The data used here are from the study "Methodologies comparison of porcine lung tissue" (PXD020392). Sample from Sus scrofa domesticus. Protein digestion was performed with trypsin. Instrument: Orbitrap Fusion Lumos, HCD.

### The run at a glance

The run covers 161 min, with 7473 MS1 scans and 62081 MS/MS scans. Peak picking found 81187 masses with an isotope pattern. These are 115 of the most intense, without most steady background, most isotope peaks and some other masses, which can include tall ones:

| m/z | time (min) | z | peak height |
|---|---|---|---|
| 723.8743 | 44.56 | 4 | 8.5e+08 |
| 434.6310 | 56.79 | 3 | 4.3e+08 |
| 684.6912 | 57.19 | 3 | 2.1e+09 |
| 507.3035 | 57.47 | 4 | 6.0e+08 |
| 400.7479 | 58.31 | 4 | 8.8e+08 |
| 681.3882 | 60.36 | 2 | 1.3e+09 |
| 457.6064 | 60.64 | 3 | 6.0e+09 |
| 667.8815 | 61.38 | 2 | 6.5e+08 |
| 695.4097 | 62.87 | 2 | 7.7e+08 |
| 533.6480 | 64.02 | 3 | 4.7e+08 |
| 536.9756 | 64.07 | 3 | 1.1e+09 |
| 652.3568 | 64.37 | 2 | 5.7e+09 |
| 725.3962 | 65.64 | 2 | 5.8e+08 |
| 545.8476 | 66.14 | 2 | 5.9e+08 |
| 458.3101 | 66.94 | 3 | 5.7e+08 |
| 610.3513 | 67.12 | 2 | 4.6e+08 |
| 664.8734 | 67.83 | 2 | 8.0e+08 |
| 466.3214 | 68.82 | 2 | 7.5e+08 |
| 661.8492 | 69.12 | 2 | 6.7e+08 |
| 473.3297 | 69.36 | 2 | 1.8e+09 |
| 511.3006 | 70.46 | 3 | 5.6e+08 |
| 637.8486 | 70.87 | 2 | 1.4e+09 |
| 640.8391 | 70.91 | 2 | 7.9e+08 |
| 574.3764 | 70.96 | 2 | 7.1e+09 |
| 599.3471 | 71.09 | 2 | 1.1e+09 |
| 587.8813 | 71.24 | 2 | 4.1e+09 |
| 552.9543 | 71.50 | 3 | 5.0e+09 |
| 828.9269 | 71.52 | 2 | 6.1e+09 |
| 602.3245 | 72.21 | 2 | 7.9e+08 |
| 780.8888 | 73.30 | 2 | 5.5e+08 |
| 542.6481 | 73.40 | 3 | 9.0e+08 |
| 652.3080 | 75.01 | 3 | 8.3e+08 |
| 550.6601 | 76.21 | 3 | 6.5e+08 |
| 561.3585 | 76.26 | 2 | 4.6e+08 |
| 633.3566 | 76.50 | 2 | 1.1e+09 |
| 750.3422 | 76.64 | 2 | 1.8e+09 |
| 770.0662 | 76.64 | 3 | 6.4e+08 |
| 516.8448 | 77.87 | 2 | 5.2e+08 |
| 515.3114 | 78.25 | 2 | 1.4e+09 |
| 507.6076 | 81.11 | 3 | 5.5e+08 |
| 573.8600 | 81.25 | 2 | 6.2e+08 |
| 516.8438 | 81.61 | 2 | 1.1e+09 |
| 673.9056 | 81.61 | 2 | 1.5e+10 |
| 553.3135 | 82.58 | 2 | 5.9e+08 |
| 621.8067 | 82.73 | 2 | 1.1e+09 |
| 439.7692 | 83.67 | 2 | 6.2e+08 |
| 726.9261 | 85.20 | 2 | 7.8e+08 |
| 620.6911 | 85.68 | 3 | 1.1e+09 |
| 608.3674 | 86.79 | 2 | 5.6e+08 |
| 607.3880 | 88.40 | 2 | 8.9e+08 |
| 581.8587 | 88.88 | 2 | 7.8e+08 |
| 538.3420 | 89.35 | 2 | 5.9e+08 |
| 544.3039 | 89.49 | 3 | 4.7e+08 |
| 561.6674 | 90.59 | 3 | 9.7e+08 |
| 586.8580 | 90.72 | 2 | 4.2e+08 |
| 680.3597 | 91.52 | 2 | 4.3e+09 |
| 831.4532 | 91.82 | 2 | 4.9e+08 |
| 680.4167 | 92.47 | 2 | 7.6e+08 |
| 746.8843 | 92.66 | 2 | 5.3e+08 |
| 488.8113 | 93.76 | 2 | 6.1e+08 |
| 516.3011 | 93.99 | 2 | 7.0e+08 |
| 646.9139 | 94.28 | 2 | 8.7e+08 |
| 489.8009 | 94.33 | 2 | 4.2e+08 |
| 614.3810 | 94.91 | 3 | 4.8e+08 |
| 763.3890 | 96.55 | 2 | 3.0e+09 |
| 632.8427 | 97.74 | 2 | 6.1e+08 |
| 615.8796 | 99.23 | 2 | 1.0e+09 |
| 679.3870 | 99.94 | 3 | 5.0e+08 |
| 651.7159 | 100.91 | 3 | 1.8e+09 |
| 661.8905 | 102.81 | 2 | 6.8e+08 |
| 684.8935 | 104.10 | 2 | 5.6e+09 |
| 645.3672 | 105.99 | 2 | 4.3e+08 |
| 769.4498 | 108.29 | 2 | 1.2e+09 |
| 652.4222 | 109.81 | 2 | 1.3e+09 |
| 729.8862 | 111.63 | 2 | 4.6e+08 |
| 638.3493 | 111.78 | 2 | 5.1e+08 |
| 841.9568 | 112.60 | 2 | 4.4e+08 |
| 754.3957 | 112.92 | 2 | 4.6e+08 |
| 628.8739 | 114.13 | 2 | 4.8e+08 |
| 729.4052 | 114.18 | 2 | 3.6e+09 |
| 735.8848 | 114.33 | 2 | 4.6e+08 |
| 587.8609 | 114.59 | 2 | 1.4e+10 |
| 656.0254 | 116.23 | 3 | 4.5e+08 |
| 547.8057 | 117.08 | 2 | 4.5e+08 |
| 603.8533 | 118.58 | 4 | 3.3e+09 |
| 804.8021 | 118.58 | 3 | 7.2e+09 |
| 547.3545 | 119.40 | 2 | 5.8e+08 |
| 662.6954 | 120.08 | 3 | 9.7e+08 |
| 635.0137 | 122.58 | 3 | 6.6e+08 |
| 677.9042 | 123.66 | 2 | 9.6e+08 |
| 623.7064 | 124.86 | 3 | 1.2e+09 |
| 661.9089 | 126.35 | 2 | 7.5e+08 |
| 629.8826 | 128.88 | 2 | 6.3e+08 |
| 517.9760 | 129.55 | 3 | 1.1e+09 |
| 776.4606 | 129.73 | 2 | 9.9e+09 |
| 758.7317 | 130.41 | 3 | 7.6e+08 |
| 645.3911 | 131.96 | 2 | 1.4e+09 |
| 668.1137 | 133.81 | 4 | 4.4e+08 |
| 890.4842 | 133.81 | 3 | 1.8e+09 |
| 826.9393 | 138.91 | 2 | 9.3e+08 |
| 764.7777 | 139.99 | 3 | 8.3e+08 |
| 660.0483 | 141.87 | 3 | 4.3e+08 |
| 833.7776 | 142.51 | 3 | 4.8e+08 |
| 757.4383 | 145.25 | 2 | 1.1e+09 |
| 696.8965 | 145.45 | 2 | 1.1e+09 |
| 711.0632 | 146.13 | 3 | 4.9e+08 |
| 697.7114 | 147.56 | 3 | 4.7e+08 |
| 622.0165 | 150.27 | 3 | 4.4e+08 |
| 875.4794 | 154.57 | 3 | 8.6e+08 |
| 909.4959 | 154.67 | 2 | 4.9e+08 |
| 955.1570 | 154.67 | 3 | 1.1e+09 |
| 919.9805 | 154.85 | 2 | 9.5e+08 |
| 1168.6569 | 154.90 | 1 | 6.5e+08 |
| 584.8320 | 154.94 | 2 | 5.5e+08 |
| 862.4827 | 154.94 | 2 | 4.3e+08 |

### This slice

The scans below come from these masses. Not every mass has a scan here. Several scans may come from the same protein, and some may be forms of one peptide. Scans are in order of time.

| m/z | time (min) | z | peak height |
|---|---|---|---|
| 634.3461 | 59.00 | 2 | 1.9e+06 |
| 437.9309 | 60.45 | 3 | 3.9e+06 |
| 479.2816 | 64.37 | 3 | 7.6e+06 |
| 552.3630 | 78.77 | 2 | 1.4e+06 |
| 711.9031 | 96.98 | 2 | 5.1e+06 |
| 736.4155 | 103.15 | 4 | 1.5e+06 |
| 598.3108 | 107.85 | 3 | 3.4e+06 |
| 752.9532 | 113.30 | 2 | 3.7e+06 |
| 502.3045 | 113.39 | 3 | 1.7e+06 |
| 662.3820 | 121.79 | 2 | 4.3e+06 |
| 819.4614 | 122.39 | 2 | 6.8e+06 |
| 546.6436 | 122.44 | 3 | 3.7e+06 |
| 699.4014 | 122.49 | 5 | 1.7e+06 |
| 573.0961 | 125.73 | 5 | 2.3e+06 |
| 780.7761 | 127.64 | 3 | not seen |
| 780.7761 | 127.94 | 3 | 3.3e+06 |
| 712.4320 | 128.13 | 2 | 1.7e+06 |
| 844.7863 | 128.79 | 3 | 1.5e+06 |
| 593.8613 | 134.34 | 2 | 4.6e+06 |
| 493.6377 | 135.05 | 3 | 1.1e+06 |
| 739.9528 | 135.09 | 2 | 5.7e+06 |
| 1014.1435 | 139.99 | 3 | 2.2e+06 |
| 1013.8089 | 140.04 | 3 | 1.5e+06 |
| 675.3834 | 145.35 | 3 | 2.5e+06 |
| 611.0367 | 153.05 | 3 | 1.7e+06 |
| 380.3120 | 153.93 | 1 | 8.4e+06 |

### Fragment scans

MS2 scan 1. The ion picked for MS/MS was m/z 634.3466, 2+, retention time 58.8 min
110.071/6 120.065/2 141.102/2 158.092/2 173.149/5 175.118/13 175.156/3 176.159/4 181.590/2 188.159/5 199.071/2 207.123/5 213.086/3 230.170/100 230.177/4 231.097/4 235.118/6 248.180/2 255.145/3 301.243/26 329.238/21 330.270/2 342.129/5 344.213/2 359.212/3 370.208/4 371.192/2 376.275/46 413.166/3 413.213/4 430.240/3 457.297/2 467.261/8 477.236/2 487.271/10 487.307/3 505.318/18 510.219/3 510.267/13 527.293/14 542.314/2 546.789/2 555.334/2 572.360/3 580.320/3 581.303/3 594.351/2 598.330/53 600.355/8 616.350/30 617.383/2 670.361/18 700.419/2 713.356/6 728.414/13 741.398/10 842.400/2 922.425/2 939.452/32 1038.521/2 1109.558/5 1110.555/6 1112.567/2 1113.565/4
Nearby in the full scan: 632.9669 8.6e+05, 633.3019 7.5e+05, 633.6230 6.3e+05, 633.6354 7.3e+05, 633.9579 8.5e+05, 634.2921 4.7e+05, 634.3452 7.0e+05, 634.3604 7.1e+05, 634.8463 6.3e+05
Fragment ions:
m/z 175.118: y1
m/z 430.240: y4
m/z 527.293: y5
m/z 598.330: y6
m/z 713.356: y7
m/z 842.400: y8
m/z 939.452: y9
m/z 329.238: b1
m/z 555.334: b3
m/z 670.361: b4
m/z 741.398: b5
m/z 158.092: y1-NH3
m/z 413.213: y4-NH3
m/z 510.267: y5-NH3
m/z 255.145: y5-H2O^2
m/z 580.320: y6-H2O
m/z 581.303: y6-NH3
m/z 922.425: y9-NH3
m/z 301.243: a1
m/z 342.129: int. PED
m/z 413.166: int. PEDA
m/z 510.219: int. PEDAP
m/z 230.170: tag ion
Possible peptides: {"(+229.16)-VPEDAPPGTR": "99%"}
From: Protocadherin gamma-C3 (A0A8D1C3F9)

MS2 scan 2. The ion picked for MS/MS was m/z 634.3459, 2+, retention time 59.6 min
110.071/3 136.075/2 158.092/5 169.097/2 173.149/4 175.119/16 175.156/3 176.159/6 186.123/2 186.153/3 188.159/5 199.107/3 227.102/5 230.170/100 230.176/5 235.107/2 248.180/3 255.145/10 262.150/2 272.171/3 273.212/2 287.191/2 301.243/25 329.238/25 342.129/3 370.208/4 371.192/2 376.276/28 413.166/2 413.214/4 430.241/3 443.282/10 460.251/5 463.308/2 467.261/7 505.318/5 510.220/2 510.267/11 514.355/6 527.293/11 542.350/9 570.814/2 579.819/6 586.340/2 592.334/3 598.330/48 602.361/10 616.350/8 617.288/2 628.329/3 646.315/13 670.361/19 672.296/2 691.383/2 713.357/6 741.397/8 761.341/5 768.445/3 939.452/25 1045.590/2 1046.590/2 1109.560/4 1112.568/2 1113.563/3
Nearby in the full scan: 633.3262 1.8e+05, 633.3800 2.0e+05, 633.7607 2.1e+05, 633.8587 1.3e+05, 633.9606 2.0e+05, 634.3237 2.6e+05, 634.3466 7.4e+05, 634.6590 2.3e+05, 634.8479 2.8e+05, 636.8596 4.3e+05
Same precursor as scan 1. The peaks in common include scan 1's b4, b5, y1, y4, y5, y6, y7 and y9.
Fragment ions:
m/z 175.119: y1
m/z 430.241: y4
m/z 527.293: y5
m/z 598.330: y6
m/z 713.357: y7
m/z 939.452: y9
m/z 329.238: b1
m/z 670.361: b4
m/z 741.397: b5
m/z 158.092: y1-NH3
m/z 413.214: y4-NH3
m/z 510.267: y5-NH3
m/z 255.145: y5-H2O^2
m/z 301.243: a1
m/z 169.097: int. AP
m/z 199.107: int. PE-CO
m/z 227.102: int. PE
m/z 342.129: int. PED
m/z 413.166: int. PEDA
m/z 510.220: int. PEDAP
m/z 230.170: tag ion
Possible peptides: {"(+229.16)-VPEDAPPGTR": "99%"}
From: Protocadherin gamma-C3 (A0A8D1C3F9)

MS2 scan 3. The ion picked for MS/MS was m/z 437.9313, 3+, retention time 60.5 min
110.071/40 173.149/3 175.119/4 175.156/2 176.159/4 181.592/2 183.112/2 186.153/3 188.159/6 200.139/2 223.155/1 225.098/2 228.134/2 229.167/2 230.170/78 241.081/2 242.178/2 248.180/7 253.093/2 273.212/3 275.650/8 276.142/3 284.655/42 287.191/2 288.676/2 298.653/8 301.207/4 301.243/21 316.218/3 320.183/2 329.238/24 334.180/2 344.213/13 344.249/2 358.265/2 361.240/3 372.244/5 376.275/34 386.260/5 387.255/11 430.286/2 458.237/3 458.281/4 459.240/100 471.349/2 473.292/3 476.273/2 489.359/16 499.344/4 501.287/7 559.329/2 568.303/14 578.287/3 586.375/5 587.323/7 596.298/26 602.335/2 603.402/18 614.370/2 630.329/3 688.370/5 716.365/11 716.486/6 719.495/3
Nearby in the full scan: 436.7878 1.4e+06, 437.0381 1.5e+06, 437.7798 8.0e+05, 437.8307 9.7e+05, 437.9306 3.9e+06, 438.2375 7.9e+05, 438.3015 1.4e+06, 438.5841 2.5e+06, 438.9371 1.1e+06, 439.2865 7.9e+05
Fragment ions:
m/z 376.275: y1
m/z 489.359: y2
m/z 603.402: y3
m/z 716.486: y4
m/z 344.213: b1
m/z 459.240: b2
m/z 596.298: b3
m/z 298.653: b3^2
m/z 358.265: y1-H2O
m/z 471.349: y2-H2O
m/z 586.375: y3-NH3
m/z 476.273: y6-NH3^2
m/z 578.287: b3-H2O
m/z 316.218: a1
m/z 568.303: a3
m/z 200.139: int. IN-CO
m/z 225.098: int. DH-CO
m/z 228.134: int. IN
m/z 253.093: int. DH
m/z 110.071: imm(H)
m/z 230.170: tag ion
Possible peptides: {"(+229.16)-NDHINLK(+229.16)": "99%"}
From: Small ubiquitin-related modifier 4 (SUMO4, A7WLI0) (or a close relative)

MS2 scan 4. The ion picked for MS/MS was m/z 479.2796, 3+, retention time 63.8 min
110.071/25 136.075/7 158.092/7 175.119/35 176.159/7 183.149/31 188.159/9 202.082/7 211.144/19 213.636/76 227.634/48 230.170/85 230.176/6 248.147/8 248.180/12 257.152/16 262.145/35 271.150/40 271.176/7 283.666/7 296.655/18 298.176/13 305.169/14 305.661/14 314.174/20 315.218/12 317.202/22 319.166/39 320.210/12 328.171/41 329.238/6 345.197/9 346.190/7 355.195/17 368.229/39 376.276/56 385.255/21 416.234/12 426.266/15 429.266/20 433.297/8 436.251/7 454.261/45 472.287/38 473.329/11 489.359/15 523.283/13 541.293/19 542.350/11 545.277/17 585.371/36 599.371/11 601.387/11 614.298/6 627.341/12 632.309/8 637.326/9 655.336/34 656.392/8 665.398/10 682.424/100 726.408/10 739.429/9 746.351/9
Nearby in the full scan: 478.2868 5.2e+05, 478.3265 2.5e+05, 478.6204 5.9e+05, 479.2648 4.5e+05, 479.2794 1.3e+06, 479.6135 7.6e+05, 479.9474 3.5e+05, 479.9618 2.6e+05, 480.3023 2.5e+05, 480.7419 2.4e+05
Fragment ions:
m/z 175.119: y1
m/z 385.255: y3
m/z 472.287: y4
m/z 585.371: y5
m/z 682.424: y6
m/z 317.202: b1
m/z 454.261: b2
m/z 227.634: b2^2
m/z 541.293: b3
m/z 271.150: b3^2
m/z 655.336: b4
m/z 328.171: b4^2
m/z 158.092: y1-NH3
m/z 271.176: y2-NH3
m/z 368.229: y3-NH3
m/z 665.398: y6-NH3
m/z 436.251: b2-H2O
m/z 523.283: b3-H2O
m/z 262.145: b3-H2O^2
m/z 637.326: b4-H2O
m/z 319.166: b4-H2O^2
m/z 426.266: a2
m/z 627.341: a4
m/z 183.149: int. PL-CO
m/z 202.082: int. SN
m/z 211.144: int. PL
m/z 298.176: int. PLS
m/z 110.071: imm(H)
m/z 230.170: tag ion
Possible peptides: {"(+229.16)-SHSNVPLSPLR": "99%"}
From: Rap guanine nucleotide exchange factor 3 (RAPGEF3, A0A8D1G9N6)

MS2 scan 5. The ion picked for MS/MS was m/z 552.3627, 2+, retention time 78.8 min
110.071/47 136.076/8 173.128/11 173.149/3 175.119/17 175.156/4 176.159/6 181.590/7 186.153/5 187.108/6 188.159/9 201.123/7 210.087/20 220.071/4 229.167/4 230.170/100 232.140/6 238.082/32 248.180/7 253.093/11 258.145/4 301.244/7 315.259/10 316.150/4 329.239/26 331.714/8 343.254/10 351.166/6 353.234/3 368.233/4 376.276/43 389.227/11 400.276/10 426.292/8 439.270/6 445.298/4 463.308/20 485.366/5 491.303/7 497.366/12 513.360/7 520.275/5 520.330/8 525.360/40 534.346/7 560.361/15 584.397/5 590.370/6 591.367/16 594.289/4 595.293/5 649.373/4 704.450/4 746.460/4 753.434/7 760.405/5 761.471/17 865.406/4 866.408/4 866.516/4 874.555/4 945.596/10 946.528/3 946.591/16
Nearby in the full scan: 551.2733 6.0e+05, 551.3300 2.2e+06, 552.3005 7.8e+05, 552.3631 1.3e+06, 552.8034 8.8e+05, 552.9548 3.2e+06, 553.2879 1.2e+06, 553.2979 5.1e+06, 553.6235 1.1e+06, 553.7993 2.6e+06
Fragment ions:
m/z 376.276: y1
m/z 463.308: y2
m/z 520.330: y3
m/z 591.367: y4
m/z 704.450: y5
m/z 761.471: y6
m/z 343.254: b1
m/z 400.276: b2
m/z 513.360: b3
m/z 584.397: b4
m/z 445.298: y2-H2O
m/z 315.259: a1
m/z 485.366: a3
m/z 230.170: tag ion
Possible peptides: {"(+229.16)-IGIAGSK(+229.16)": "99%"}
From: Nuclear factor of activated T-cells 5 (A0A480LVG3)

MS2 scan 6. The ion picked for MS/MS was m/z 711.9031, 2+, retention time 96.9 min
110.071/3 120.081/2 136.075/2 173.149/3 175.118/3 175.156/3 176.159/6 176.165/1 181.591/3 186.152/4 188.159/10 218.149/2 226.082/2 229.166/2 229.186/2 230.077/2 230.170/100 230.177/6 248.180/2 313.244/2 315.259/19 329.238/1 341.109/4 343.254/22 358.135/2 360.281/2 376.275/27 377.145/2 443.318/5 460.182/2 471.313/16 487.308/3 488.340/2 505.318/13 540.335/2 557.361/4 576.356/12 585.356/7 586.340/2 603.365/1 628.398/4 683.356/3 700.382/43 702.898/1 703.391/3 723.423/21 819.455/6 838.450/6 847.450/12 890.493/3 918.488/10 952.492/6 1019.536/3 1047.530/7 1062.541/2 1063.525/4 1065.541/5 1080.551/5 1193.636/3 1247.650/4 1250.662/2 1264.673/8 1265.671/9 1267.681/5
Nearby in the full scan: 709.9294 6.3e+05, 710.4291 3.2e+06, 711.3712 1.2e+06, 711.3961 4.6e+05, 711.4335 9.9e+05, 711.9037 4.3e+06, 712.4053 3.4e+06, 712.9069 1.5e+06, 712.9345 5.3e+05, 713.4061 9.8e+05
Fragment ions:
m/z 376.275: y1
m/z 505.318: y2
m/z 576.356: y3
m/z 723.423: y4
m/z 838.450: y5
m/z 952.492: y6
m/z 1080.551: y7
m/z 343.254: b1
m/z 471.313: b2
m/z 585.356: b3
m/z 700.382: b4
m/z 847.450: b5
m/z 918.488: b6
m/z 1047.530: b7
m/z 487.308: y2-H2O
m/z 1062.541: y7-H2O
m/z 1063.525: y7-NH3
m/z 683.356: b4-NH3
m/z 315.259: a1
m/z 443.318: a2
m/z 557.361: a3
m/z 819.455: a5
m/z 890.493: a6
m/z 1019.536: a7
m/z 702.898: prec-H2O^2
m/z 703.391: prec-NH3^2
m/z 230.077: int. ND
m/z 358.135: int. QND
m/z 377.145: int. NDF
m/z 120.081: imm(F)
m/z 230.170: tag ion
Possible peptides: {"(+229.16)-LQNDFAEK(+229.16)": "99%"}
From: Homeobox protein cut-like (CUX1, A0A5G2QM40)

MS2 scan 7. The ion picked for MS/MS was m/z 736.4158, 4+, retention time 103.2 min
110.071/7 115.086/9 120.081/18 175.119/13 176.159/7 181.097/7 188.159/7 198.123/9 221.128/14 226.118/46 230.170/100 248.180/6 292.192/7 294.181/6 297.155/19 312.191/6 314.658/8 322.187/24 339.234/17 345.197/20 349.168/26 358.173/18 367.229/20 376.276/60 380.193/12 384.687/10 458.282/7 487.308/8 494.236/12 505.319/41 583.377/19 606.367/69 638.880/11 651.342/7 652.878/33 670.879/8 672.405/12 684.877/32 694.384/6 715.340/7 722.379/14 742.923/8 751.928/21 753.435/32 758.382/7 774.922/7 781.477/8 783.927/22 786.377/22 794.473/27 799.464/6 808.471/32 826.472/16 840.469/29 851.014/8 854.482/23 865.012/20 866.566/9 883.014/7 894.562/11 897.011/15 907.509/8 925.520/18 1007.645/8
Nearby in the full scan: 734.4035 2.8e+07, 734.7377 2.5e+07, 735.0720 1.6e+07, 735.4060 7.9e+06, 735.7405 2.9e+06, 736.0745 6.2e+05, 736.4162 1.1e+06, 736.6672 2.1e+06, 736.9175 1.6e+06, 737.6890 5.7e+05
Fragment ions:
m/z 376.276: y1
m/z 505.319: y2
m/z 606.367: y3
m/z 753.435: y4
m/z 854.482: y5
m/z 925.520: y6
m/z 367.229: b1
m/z 314.658: b3^2
m/z 715.340: b4
m/z 358.173: b4^2
m/z 786.377: b5
m/z 684.877: b8^2
m/z 783.927: b10^2
m/z 840.469: b11^2
m/z 897.011: b12^2
m/z 487.308: y2-H2O
m/z 907.509: y6-H2O
m/z 651.342: b4-CH4SO
m/z 349.168: b4-H2O^2
m/z 722.379: b5-CH4SO
m/z 384.687: b5-H2O^2
m/z 774.922: b10-H2O^2
m/z 339.234: a1
m/z 758.382: a5
m/z 198.123: int. PQ-CO
m/z 226.118: int. PQ
m/z 294.181: int. PTL-H2O
m/z 297.155: int. APQ
m/z 312.191: int. PTL
m/z 583.377: int. PQK(+229.16)
m/z 781.477: int. PQK(+229.16)PT
m/z 894.562: int. PQK(+229.16)PTL
m/z 110.071: imm(H)
m/z 120.081: imm(F)
m/z 230.170: tag ion
Possible peptides: {"(+229.16)-HM(+15.99)NSAPQK(+229.16)PTLIPQATFTEK(+229.16)": "99%"}
From: Nuclear pore complex protein (NUP107, A0A0B8S040)

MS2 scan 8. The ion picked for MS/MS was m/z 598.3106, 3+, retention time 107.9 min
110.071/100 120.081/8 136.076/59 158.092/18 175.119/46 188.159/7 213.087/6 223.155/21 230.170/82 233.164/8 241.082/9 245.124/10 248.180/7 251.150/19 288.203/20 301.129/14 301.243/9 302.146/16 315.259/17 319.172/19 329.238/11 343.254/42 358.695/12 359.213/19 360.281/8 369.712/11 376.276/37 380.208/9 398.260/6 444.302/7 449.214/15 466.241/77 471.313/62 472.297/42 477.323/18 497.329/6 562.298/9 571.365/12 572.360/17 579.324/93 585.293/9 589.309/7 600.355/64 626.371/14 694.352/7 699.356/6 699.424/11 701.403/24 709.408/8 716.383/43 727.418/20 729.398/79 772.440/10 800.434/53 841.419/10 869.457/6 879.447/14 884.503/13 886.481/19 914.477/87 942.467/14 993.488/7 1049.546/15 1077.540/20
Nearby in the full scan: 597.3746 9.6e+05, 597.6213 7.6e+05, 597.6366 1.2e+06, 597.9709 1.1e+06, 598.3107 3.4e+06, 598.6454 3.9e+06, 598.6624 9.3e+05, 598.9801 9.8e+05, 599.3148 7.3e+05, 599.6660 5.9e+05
Fragment ions:
m/z 175.119: y1
m/z 319.172: y3
m/z 466.241: y4
m/z 579.324: y5
m/z 716.383: y6
m/z 358.695: y6^2
m/z 879.447: y7
m/z 993.488: y8
m/z 343.254: b1
m/z 471.313: b2
m/z 600.355: b3
m/z 729.398: b4
m/z 800.434: b5
m/z 914.477: b6
m/z 1077.540: b7
m/z 158.092: y1-NH3
m/z 245.124: y2-NH3
m/z 302.146: y3-NH3
m/z 449.214: y4-NH3
m/z 562.298: y5-NH3
m/z 699.356: y6-NH3
m/z 315.259: a1
m/z 572.360: a3
m/z 701.403: a4
m/z 772.440: a5
m/z 886.481: a6
m/z 1049.546: a7
m/z 223.155: int. HL-CO
m/z 251.150: int. HL
m/z 301.129: int. YH
m/z 110.071: imm(H)
m/z 120.081: imm(F)
m/z 136.076: imm(Y)
m/z 230.170: tag ion
Possible peptides: {"(+229.16)-LQEEANYHLFGSR": "99%"}
From: Receptor-interacting serine/threonine-protein kinase 1 (RIPK1, A0A4X1SPT0)

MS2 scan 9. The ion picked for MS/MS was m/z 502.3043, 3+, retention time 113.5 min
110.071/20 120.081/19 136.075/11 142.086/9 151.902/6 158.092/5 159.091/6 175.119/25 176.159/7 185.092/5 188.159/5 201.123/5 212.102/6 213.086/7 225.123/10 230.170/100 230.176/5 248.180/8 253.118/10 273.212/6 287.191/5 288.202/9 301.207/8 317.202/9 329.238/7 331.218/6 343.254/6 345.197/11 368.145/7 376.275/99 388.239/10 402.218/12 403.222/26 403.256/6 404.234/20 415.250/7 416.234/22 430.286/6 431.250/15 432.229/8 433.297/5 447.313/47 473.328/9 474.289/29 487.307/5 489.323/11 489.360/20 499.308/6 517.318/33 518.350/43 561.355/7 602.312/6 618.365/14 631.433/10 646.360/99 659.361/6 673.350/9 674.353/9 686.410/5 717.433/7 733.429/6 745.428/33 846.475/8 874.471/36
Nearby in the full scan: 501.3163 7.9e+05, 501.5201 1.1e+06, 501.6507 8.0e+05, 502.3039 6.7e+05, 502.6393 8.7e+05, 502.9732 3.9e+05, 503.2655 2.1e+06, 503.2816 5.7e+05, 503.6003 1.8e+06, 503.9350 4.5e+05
Fragment ions:
m/z 376.275: y1
m/z 447.313: y2
m/z 518.350: y3
m/z 631.433: y4
m/z 317.202: b1
m/z 404.234: b2
m/z 517.318: b3
m/z 646.360: b4
m/z 745.428: b5
m/z 874.471: b6
m/z 430.286: y2-NH3
m/z 499.308: b3-H2O
m/z 489.323: a3
m/z 618.365: a4
m/z 717.433: a5
m/z 846.475: a6
m/z 201.123: int. SL
m/z 230.170: tag ion
Possible peptides: {"(+229.16)-SSLEVELAAK(+229.16)": "99%"}
From: Homeobox protein cut-like (CUX1, A0A5G2QM40)

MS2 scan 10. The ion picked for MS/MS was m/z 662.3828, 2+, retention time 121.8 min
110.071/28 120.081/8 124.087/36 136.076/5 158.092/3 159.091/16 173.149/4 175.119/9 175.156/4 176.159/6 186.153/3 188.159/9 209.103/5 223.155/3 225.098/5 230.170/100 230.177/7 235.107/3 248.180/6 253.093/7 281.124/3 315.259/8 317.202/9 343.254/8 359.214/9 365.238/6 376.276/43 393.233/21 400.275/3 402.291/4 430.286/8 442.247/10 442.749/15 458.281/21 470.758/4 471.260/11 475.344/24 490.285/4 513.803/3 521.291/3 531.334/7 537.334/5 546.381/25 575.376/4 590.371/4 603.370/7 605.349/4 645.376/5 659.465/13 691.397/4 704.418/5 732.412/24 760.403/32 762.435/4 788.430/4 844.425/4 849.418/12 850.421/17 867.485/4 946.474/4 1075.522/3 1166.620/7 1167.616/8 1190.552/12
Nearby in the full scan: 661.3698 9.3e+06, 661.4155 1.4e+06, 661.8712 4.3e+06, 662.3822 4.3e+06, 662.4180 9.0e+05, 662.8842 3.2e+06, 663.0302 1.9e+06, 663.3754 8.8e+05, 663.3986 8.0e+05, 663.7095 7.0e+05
Fragment ions:
m/z 376.276: y1
m/z 475.344: y2
m/z 590.371: y3
m/z 343.254: b1
m/z 458.281: b2
m/z 605.349: b3
m/z 849.418: b5
m/z 315.259: a1
m/z 430.286: a2
m/z 120.081: imm(F)
m/z 230.170: tag ion
Possible peptides: {"(+229.16)-LDFEDVK(+229.16)": "80%"}
From: Protocadherin gamma-C3 (A0A8D1C3F9), if the peptide is right

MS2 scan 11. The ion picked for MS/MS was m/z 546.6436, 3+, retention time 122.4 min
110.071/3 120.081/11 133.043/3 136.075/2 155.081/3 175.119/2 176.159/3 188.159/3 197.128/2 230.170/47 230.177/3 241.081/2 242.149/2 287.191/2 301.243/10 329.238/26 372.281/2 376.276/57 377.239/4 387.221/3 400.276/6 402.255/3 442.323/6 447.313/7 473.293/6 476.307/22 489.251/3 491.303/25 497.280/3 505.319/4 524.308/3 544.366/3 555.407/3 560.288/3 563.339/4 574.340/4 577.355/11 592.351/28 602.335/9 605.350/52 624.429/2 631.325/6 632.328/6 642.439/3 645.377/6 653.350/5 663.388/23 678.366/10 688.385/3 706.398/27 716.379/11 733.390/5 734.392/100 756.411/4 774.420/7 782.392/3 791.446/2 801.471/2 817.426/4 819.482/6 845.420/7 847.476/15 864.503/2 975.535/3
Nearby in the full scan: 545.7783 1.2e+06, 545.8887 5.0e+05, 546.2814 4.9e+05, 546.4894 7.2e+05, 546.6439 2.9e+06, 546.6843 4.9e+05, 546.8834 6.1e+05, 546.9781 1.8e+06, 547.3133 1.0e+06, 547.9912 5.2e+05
Fragment ions:
m/z 376.276: y1
m/z 491.303: y2
m/z 592.351: y3
m/z 663.388: y4
m/z 791.446: y5
m/z 329.238: b1
m/z 476.307: b2
m/z 605.350: b3
m/z 734.392: b4
m/z 847.476: b5
m/z 975.535: b6
m/z 473.293: y2-H2O
m/z 574.340: y3-H2O
m/z 645.377: y4-H2O
m/z 774.420: y5-NH3
m/z 387.221: y5-H2O^2
m/z 716.379: b4-H2O
m/z 301.243: a1
m/z 577.355: a3
m/z 706.398: a4
m/z 819.482: a5
m/z 242.149: int. LQ
m/z 120.081: imm(F)
m/z 230.170: tag ion
Possible peptides: {"(+229.16)-VFEELQATDK(+229.16)": "99%"}
From: Nuclear pore complex protein (NUP107, A0A0B8S040)

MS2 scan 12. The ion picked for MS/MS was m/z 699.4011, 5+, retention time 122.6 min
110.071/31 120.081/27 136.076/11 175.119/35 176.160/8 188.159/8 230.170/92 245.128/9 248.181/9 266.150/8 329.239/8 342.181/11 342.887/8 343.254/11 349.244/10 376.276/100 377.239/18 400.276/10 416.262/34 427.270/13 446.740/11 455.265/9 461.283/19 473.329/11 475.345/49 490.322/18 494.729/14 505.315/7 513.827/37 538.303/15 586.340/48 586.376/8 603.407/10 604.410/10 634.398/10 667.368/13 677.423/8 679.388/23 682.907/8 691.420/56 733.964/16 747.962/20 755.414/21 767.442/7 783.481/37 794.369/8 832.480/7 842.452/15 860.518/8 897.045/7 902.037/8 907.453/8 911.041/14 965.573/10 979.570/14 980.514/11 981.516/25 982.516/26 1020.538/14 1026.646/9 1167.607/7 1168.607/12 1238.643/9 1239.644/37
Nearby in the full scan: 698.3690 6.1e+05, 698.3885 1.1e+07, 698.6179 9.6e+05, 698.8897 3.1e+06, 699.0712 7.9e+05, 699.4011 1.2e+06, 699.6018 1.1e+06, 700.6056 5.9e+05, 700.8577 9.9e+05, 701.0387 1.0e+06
Fragment ions:
m/z 376.276: y1
m/z 475.345: y2
m/z 832.480: y5
m/z 1026.646: b5
m/z 513.827: b5^2
m/z 342.887: b5^3
m/z 634.398: b7^2
m/z 691.420: b8^2
m/z 461.283: b8^3
m/z 747.962: b9^2
m/z 783.481: b10^2
m/z 860.518: b12^2
m/z 911.041: b13^2
m/z 979.570: b14^2
m/z 586.376: y3-H2O
m/z 1168.607: y19-NH3^2
m/z 505.315: b5-NH3^2
m/z 682.907: b8-NH3^2
m/z 902.037: b13-H2O^2
m/z 245.128: int. PF
m/z 342.181: int. PPF
m/z 455.265: int. PPFI
m/z 110.071: imm(H)
m/z 120.081: imm(F)
m/z 230.170: tag ion
Possible peptides: {"(+229.16)-RK(+229.16)PADLQNLAPGTHPPFITFNNEVK(+229.16) with an M+1 precursor": "90%"}
From: Chloride intracellular channel protein (CLIC4, A0A0B8RZN4)

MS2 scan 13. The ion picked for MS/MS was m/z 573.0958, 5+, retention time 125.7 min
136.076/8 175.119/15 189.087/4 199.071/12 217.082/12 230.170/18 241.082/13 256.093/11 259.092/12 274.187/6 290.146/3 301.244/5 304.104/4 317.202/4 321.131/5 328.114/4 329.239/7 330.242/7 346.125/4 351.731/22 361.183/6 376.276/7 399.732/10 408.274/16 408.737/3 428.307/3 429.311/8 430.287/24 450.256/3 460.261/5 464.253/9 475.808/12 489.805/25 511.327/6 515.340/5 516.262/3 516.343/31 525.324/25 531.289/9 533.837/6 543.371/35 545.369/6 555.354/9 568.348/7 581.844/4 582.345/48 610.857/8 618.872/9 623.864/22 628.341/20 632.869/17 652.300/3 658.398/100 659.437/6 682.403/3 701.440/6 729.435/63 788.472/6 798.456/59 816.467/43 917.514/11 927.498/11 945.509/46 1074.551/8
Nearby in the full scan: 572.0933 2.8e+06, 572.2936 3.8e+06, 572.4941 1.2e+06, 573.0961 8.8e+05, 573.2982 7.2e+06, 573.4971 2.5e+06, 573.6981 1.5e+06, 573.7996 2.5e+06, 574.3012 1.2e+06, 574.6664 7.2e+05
Fragment ions: none
Possible peptides: no peptide assigned

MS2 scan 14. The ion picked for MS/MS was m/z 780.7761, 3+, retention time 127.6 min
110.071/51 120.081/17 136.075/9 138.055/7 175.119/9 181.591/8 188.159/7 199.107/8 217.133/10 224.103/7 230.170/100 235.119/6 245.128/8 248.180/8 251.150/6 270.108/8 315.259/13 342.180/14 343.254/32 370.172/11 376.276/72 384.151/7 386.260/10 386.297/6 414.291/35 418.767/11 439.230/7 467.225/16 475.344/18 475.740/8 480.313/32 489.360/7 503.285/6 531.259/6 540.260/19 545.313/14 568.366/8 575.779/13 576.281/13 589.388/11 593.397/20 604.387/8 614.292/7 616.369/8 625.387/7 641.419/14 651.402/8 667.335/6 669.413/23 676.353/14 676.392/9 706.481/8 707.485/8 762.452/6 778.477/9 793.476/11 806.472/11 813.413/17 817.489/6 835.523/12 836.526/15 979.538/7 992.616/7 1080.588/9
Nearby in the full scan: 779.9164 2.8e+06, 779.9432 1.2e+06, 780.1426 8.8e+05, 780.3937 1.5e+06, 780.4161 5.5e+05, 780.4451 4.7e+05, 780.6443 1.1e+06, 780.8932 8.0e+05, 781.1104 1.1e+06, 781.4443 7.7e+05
Fragment ions:
m/z 376.276: y1
m/z 475.344: y2
m/z 604.387: y3
m/z 979.538: y6
m/z 1080.588: y7
m/z 343.254: b1
m/z 414.291: b2
m/z 568.366: b4
m/z 669.413: b5
m/z 806.472: b6
m/z 651.402: b5-H2O
m/z 315.259: a1
m/z 386.297: a2
m/z 641.419: a5
m/z 778.477: a6
m/z 342.180: int. PPF
m/z 110.071: imm(H)
m/z 120.081: imm(F)
m/z 230.170: tag ion
Possible peptides: {"(+229.16)-LAPGTHPPFITFNNEVK(+229.16)": "99%"}
From: Chloride intracellular channel protein (CLIC4, A0A0B8RZN4)

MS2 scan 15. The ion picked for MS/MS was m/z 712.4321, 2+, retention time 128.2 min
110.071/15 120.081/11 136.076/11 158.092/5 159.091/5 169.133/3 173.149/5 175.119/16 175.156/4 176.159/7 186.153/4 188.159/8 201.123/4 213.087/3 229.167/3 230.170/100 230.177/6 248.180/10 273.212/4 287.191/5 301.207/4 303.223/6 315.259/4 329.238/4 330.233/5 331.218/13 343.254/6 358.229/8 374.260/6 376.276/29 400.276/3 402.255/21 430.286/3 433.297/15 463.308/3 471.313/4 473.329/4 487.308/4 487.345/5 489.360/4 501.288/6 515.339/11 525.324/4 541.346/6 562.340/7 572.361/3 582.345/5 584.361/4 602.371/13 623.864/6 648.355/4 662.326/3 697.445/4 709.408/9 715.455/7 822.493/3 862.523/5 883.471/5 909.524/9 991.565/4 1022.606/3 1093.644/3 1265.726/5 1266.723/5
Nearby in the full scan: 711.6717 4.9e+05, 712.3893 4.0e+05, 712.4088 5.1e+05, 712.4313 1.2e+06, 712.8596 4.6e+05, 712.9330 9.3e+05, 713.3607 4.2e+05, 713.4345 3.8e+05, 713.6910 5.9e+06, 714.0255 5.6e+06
Fragment ions:
m/z 376.276: y1
m/z 433.297: y2
m/z 562.340: y3
m/z 709.408: y4
m/z 822.493: y5
m/z 909.524: y6
m/z 1022.606: y7
m/z 1093.644: y8
m/z 331.218: b1
m/z 402.255: b2
m/z 515.339: b3
m/z 602.371: b4
m/z 715.455: b5
m/z 862.523: b6
m/z 991.565: b7
m/z 584.361: b4-H2O
m/z 697.445: b5-H2O
m/z 303.223: a1
m/z 374.260: a2
m/z 487.345: a3
m/z 120.081: imm(F)
m/z 230.170: tag ion
Possible peptides: {"(+229.16)-TAISLFEGK(+229.16)": "99%"}
From: Actin-related protein 8 (ACTR8, A0A287ARK3)

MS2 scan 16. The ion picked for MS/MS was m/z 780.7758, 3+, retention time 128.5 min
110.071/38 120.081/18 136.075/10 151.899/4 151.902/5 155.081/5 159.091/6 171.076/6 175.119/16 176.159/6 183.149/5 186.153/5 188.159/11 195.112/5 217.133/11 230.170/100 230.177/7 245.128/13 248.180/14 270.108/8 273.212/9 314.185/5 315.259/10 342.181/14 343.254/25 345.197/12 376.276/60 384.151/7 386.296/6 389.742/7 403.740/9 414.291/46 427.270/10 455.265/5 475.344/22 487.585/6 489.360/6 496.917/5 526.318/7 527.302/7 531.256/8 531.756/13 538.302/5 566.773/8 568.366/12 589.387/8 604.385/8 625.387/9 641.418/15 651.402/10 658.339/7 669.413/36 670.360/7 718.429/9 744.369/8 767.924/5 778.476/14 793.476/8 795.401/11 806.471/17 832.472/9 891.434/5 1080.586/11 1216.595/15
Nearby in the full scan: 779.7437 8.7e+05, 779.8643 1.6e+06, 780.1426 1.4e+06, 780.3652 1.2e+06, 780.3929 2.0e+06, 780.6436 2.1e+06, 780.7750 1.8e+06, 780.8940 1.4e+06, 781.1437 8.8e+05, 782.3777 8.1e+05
The same precursor as scan 14. Recurring here: that scan's b2, b4, b5, b6, y1, y2, y3 and y7.
Fragment ions:
m/z 376.276: y1
m/z 475.344: y2
m/z 604.385: y3
m/z 718.429: y4
m/z 832.472: y5
m/z 1080.586: y7
m/z 767.924: y11^2
m/z 343.254: b1
m/z 414.291: b2
m/z 568.366: b4
m/z 669.413: b5
m/z 806.471: b6
m/z 403.740: b6^2
m/z 651.402: b5-H2O
m/z 315.259: a1
m/z 386.296: a2
m/z 641.418: a5
m/z 778.476: a6
m/z 155.081: int. PG
m/z 195.112: int. PP
m/z 217.133: int. PF-CO
m/z 245.128: int. PF
m/z 342.181: int. PPF
m/z 455.265: int. PPFI
m/z 110.071: imm(H)
m/z 120.081: imm(F)
m/z 230.170: tag ion
Possible peptides: {"(+229.16)-LAPGTHPPFITFNNEVK(+229.16)": "99%"}
From: Chloride intracellular channel protein (CLIC4, A0A0B8RZN4)

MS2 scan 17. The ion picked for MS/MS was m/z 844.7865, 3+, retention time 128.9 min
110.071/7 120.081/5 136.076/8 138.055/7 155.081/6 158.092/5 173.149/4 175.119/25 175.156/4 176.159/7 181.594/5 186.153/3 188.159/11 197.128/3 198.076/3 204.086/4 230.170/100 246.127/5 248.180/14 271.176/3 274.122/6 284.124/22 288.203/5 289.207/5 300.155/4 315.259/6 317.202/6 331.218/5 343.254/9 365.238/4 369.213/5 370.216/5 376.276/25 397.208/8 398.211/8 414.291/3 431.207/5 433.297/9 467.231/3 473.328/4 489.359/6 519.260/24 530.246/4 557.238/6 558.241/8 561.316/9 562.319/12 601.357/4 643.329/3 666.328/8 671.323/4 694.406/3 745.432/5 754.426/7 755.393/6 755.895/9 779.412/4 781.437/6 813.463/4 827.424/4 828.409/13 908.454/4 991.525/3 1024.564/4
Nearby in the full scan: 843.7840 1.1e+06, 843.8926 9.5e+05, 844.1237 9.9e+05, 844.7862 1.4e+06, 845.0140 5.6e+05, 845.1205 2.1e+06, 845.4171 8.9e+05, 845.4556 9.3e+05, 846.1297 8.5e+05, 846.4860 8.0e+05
Fragment ions:
m/z 376.276: y1
m/z 433.297: y2
m/z 694.406: y5
m/z 781.437: y6
m/z 317.202: b1
m/z 519.260: b3
m/z 666.328: b4
m/z 779.412: b5
m/z 908.454: b6
m/z 755.393: b9^2
m/z 289.207: a1
m/z 120.081: imm(F)
m/z 230.170: tag ion
m/z 755.895: b9^2+i
Possible peptides: {"(+229.16)-SSDFLEK(+229.16)EDLESGGFGK(+229.16)": "99%"}
From: Receptor-interacting serine/threonine-protein kinase 1 (RIPK1, A0A4X1SPT0)

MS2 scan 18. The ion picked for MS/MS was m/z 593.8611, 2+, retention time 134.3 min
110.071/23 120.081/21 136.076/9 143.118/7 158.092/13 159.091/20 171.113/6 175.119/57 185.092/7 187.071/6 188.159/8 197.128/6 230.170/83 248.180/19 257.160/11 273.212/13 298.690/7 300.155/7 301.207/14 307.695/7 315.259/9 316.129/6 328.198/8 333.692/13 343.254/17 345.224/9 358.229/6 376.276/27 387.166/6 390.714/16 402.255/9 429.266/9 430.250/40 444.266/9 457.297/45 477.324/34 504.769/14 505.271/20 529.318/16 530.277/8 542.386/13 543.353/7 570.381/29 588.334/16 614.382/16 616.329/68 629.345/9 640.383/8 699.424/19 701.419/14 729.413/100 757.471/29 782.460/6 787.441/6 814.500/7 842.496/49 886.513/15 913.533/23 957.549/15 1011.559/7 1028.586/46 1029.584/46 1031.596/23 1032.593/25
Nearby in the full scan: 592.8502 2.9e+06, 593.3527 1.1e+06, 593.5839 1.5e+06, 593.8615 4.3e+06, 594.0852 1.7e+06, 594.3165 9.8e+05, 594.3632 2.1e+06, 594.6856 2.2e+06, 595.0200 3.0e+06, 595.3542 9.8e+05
Fragment ions:
m/z 175.119: y1
m/z 345.224: y3
m/z 757.471: y6
m/z 886.513: y7
m/z 301.207: b1
m/z 430.250: b2
m/z 616.329: b3
m/z 729.413: b4
m/z 842.496: b5
m/z 913.533: b6
m/z 158.092: y1-NH3
m/z 257.160: y2-NH3
m/z 328.198: y3-NH3
m/z 273.212: a1
m/z 402.255: a2
m/z 588.334: a3
m/z 701.419: a4
m/z 814.500: a5
m/z 159.091: imm(W)
m/z 230.170: tag ion
Possible peptides: {"(+229.16)-AEWLLAVR": "99%"}
From: 4'-phosphopantetheinyl transferase N-terminal domain-containing protein (A0A4X1TGS4)

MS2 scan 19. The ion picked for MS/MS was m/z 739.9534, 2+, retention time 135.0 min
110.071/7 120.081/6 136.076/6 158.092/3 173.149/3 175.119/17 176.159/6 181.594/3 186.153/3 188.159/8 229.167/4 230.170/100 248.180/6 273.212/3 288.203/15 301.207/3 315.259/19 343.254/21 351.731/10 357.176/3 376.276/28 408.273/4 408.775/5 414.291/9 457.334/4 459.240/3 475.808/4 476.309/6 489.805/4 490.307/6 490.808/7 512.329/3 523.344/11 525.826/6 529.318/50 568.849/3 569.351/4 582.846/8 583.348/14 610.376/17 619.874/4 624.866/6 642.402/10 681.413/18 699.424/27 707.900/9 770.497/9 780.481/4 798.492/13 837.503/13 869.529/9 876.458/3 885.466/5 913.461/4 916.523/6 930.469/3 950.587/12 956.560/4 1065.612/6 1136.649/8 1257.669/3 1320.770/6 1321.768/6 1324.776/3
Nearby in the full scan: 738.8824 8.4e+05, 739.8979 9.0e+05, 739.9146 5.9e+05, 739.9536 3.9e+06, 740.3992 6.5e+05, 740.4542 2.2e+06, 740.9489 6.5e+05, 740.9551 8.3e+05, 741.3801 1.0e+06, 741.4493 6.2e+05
Fragment ions:
m/z 376.276: y1
m/z 523.344: y2
m/z 610.376: y3
m/z 681.413: y4
m/z 780.481: y5
m/z 837.503: y6
m/z 950.587: y7
m/z 1065.612: y8
m/z 1136.649: y9
m/z 343.254: b1
m/z 414.291: b2
m/z 529.318: b3
m/z 642.402: b4
m/z 699.424: b5
m/z 798.492: b6
m/z 869.529: b7
m/z 956.560: b8
m/z 315.259: a1
m/z 770.497: a6
m/z 357.176: int. ADLG
m/z 120.081: imm(F)
m/z 230.170: tag ion
Possible peptides: {"(+229.16)-IADLGVASFK(+229.16)": "99%"}
From: Receptor-interacting serine/threonine-protein kinase 1 (RIPK1, A0A4X1SPT0)

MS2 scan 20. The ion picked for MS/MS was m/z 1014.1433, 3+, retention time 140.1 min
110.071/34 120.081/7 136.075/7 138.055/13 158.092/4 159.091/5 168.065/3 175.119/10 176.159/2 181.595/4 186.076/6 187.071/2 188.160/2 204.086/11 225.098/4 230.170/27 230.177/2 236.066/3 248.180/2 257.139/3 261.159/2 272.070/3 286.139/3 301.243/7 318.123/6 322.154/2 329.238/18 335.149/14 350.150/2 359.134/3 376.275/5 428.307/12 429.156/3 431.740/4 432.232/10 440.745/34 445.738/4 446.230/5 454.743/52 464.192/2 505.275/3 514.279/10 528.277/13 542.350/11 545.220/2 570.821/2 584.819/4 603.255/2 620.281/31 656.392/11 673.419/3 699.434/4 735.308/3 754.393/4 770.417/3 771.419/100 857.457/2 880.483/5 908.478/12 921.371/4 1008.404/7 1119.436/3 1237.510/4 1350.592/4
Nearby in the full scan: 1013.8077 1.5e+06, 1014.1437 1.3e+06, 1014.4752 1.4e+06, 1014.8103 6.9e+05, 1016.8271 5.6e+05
Fragment ions:
m/z 175.119: y1
m/z 335.149: y2
m/z 464.192: y3
m/z 620.281: y5
m/z 735.308: y6
m/z 921.371: y8
m/z 1008.404: y9
m/z 1237.510: y11
m/z 1350.592: y12
m/z 329.238: b1
m/z 428.307: b2
m/z 542.350: b3
m/z 656.392: b4
m/z 771.419: b5
m/z 908.478: b6
m/z 454.743: b6^2
m/z 528.277: b7^2
m/z 584.819: b8^2
m/z 158.092: y1-NH3
m/z 318.123: y2-NH3
m/z 603.255: y5-NH3
m/z 1119.436: y10-NH3
m/z 754.393: b5-NH3
m/z 445.738: b6-H2O^2
m/z 446.230: b6-NH3^2
m/z 301.243: a1
m/z 880.483: a6
m/z 187.071: int. GE
m/z 261.159: int. FL
m/z 286.139: int. GDI
m/z 322.154: int. YW-CO
m/z 350.150: int. YW
m/z 359.134: int. WGD
m/z 110.071: imm(H)
m/z 120.081: imm(F)
m/z 136.075: imm(Y)
m/z 159.091: imm(W)
m/z 230.170: tag ion
Possible peptides: {"(+229.16)-VVNNDHFLYWGDITQSGEDGVEC(+57.02)R with an M+1 precursor": "99%"}
From: Rho GTPase-activating protein 5 (ARHGAP5, A0A4X1T5R7)

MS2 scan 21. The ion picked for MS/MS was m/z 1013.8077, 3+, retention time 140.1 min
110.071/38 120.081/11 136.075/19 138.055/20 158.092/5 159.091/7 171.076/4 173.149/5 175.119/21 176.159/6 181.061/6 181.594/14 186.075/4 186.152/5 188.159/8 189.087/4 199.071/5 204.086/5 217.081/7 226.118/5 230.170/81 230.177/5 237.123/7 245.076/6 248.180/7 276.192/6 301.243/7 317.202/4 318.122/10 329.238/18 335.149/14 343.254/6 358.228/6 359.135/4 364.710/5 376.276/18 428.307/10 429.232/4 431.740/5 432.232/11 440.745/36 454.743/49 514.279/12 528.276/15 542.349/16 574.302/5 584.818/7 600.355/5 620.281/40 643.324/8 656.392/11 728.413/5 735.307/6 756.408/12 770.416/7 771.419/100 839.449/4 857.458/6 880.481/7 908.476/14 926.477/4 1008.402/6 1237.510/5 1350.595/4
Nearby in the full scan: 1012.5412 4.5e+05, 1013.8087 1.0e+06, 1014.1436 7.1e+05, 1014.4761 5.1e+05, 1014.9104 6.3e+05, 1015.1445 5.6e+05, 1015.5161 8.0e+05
Fragment ions:
m/z 175.119: y1
m/z 335.149: y2
m/z 620.281: y5
m/z 735.307: y6
m/z 1008.402: y9
m/z 1237.510: y11
m/z 1350.595: y12
m/z 329.238: b1
m/z 428.307: b2
m/z 542.349: b3
m/z 656.392: b4
m/z 771.419: b5
m/z 908.476: b6
m/z 454.743: b6^2
m/z 528.276: b7^2
m/z 584.818: b8^2
m/z 158.092: y1-NH3
m/z 318.122: y2-NH3
m/z 301.243: a1
m/z 880.481: a6
m/z 217.081: int. ED-CO
m/z 245.076: int. ED
m/z 359.135: int. WGD
m/z 110.071: imm(H)
m/z 120.081: imm(F)
m/z 136.075: imm(Y)
m/z 159.091: imm(W)
m/z 230.170: tag ion
Possible peptides: {"(+229.16)-VVNNDHFLYWGDITQSGEDGVEC(+57.02)R": "99%"}
From: Rho GTPase-activating protein 5 (ARHGAP5, A0A4X1T5R7)

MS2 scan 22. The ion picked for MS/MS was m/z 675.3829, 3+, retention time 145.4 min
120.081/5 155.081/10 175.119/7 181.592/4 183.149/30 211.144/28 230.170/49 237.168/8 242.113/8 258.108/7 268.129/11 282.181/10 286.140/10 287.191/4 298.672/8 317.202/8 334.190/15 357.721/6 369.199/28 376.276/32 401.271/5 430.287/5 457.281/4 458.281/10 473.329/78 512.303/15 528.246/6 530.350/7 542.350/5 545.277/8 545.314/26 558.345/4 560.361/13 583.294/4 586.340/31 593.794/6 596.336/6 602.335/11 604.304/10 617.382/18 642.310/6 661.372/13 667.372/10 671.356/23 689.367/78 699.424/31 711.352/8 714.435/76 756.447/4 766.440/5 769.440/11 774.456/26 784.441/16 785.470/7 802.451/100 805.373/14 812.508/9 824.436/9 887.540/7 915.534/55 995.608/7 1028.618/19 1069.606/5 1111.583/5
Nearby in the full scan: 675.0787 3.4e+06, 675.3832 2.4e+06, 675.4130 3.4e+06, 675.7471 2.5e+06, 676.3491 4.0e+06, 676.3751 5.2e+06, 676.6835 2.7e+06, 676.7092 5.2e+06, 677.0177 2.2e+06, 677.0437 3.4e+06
Fragment ions:
m/z 175.119: y1
m/z 369.199: y3
m/z 583.294: y5
m/z 711.352: y6
m/z 824.436: y7
m/z 1111.583: y10
m/z 458.281: b2
m/z 586.340: b3
m/z 699.424: b4
m/z 812.508: b5
m/z 1069.606: b8-H2O
m/z 430.287: a2
m/z 558.345: a3
m/z 230.170: tag ion
Possible peptides: {"(+229.16)-VEQLLTSSLLQVDHGR": "90%"}
From: Rho GTPase-activating protein 5 (ARHGAP5, A0A4X1T5R7)
Further peaks fit a co-eluting peptide: (+229.16)-SIDGSIILPLAPGSPK(+229.16)/3 at m/z 675.08, with y1 376.276, y2 473.329, b3 545.314, y3 560.361, b4 602.335, y4 617.382, b5 689.367, y5 714.435, y6 785.470, b6 802.451, b7 915.534, y8 995.608, b8 1028.618

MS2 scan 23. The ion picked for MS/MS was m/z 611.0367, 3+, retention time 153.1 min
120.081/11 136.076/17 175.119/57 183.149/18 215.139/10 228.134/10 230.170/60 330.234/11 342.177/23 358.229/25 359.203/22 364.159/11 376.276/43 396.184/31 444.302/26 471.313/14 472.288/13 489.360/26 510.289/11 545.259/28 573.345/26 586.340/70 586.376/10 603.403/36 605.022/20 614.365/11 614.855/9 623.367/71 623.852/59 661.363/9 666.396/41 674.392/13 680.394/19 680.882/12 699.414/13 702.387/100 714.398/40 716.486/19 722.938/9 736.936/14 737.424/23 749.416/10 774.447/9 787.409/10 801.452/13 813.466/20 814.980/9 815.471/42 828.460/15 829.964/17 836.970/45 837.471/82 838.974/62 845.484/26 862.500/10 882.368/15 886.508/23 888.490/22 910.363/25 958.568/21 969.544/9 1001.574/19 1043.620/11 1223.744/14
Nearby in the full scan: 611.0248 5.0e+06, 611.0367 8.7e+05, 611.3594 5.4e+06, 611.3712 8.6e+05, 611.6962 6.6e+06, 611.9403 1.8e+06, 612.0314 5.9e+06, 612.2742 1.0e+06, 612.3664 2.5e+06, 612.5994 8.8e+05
Fragment ions:
m/z 376.276: y1
m/z 489.360: y2
m/z 603.403: y3
m/z 716.486: y4
m/z 444.302: b2
m/z 573.345: b3
m/z 702.387: b4
m/z 815.471: b5
m/z 886.508: b6
m/z 586.376: y3-NH3
m/z 969.544: b7-H2O
m/z 674.392: a4
m/z 230.170: tag ion
Possible peptides: {"(+229.16)-TIEELATQLNLK(+229.16)": "99%"}
From: Homeobox protein cut-like (CUX1, A0A5G2QM40)

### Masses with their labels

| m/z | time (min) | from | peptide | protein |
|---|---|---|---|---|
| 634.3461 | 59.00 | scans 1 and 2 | (+229.16)-VPEDAPPGTR | Protocadherin gamma-C3 (A0A8D1C3F9) |
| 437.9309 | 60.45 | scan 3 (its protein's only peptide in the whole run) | (+229.16)-NDHINLK(+229.16) | SUMO4 (or a close relative) (rests on one peptide) |
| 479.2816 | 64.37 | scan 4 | (+229.16)-SHSNVPLSPLR | RAPGEF3 |
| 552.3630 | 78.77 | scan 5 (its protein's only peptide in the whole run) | (+229.16)-IGIAGSK(+229.16) | Nuclear factor of activated T-cells 5 (A0A480LVG3) (rests on one peptide) |
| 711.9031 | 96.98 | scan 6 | (+229.16)-LQNDFAEK(+229.16) | CUX1 |
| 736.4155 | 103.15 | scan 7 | (+229.16)-HM(+15.99)NSAPQK(+229.16)PTLIPQATFTEK(+229.16) | NUP107 |
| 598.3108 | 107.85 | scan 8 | (+229.16)-LQEEANYHLFGSR | RIPK1 |
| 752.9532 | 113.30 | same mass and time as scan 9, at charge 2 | (+229.16)-SSLEVELAAK(+229.16) | CUX1 |
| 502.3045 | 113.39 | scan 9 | (+229.16)-SSLEVELAAK(+229.16) | CUX1 |
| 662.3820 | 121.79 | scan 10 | (+229.16)-LDFEDVK(+229.16) (uncertain) | Protocadherin gamma-C3 (A0A8D1C3F9), if the peptide is right |
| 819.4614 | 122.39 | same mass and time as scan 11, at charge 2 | (+229.16)-VFEELQATDK(+229.16) | NUP107 |
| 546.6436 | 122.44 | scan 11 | (+229.16)-VFEELQATDK(+229.16) | NUP107 |
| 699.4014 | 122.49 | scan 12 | (+229.16)-RK(+229.16)PADLQNLAPGTHPPFITFNNEVK(+229.16) with an M+1 precursor | CLIC4 |
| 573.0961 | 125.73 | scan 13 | unknown | - |
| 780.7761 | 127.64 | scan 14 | (+229.16)-LAPGTHPPFITFNNEVK(+229.16) | CLIC4 |
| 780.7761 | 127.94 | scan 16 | (+229.16)-LAPGTHPPFITFNNEVK(+229.16) | CLIC4 |
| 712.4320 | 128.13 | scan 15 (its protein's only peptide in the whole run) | (+229.16)-TAISLFEGK(+229.16) | ACTR8 (rests on one peptide) |
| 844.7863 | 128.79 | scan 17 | (+229.16)-SSDFLEK(+229.16)EDLESGGFGK(+229.16) | RIPK1 |
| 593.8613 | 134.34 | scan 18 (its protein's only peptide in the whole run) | (+229.16)-AEWLLAVR | 4'-phosphopantetheinyl transferase N-terminal domain-containing protein (A0A4X1TGS4) (rests on one peptide) |
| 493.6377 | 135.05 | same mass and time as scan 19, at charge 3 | (+229.16)-IADLGVASFK(+229.16) | RIPK1 |
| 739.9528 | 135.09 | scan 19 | (+229.16)-IADLGVASFK(+229.16) | RIPK1 |
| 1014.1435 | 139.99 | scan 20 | (+229.16)-VVNNDHFLYWGDITQSGEDGVEC(+57.02)R with an M+1 precursor | ARHGAP5 |
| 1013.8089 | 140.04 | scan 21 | (+229.16)-VVNNDHFLYWGDITQSGEDGVEC(+57.02)R | ARHGAP5 |
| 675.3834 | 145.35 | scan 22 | (+229.16)-VEQLLTSSLLQVDHGR | ARHGAP5 |
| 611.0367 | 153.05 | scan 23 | (+229.16)-TIEELATQLNLK(+229.16) | CUX1 |
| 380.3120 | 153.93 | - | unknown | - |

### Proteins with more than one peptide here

- Scans 6, 9 and 23: 3 peptides of Homeobox protein cut-like (CUX1, A0A5G2QM40). These scans cover residues 271-278, 389-398 and 1381-1392 of its 1642 residues.
- Scans 7 and 11: 2 peptides of Nuclear pore complex protein (NUP107, A0A0B8S040). These scans cover residues 492-501 and 766-785 of its 925 residues.
- Scans 8, 17 and 19: 3 peptides of Receptor-interacting serine/threonine-protein kinase 1 (RIPK1, A0A4X1SPT0). These scans cover residues 14-30, 154-163 and 378-390 of its 668 residues.
- Scans 12, 14 and 16: 2 peptides of Chloride intracellular channel protein (CLIC4, A0A0B8RZN4). These scans cover residues 61-85 of its 253 residues.
- Scans 20, 21 and 22: 2 peptides of Rho GTPase-activating protein 5 (ARHGAP5, A0A4X1T5R7). These scans cover residues 66-89 and 568-583 of its 1503 residues.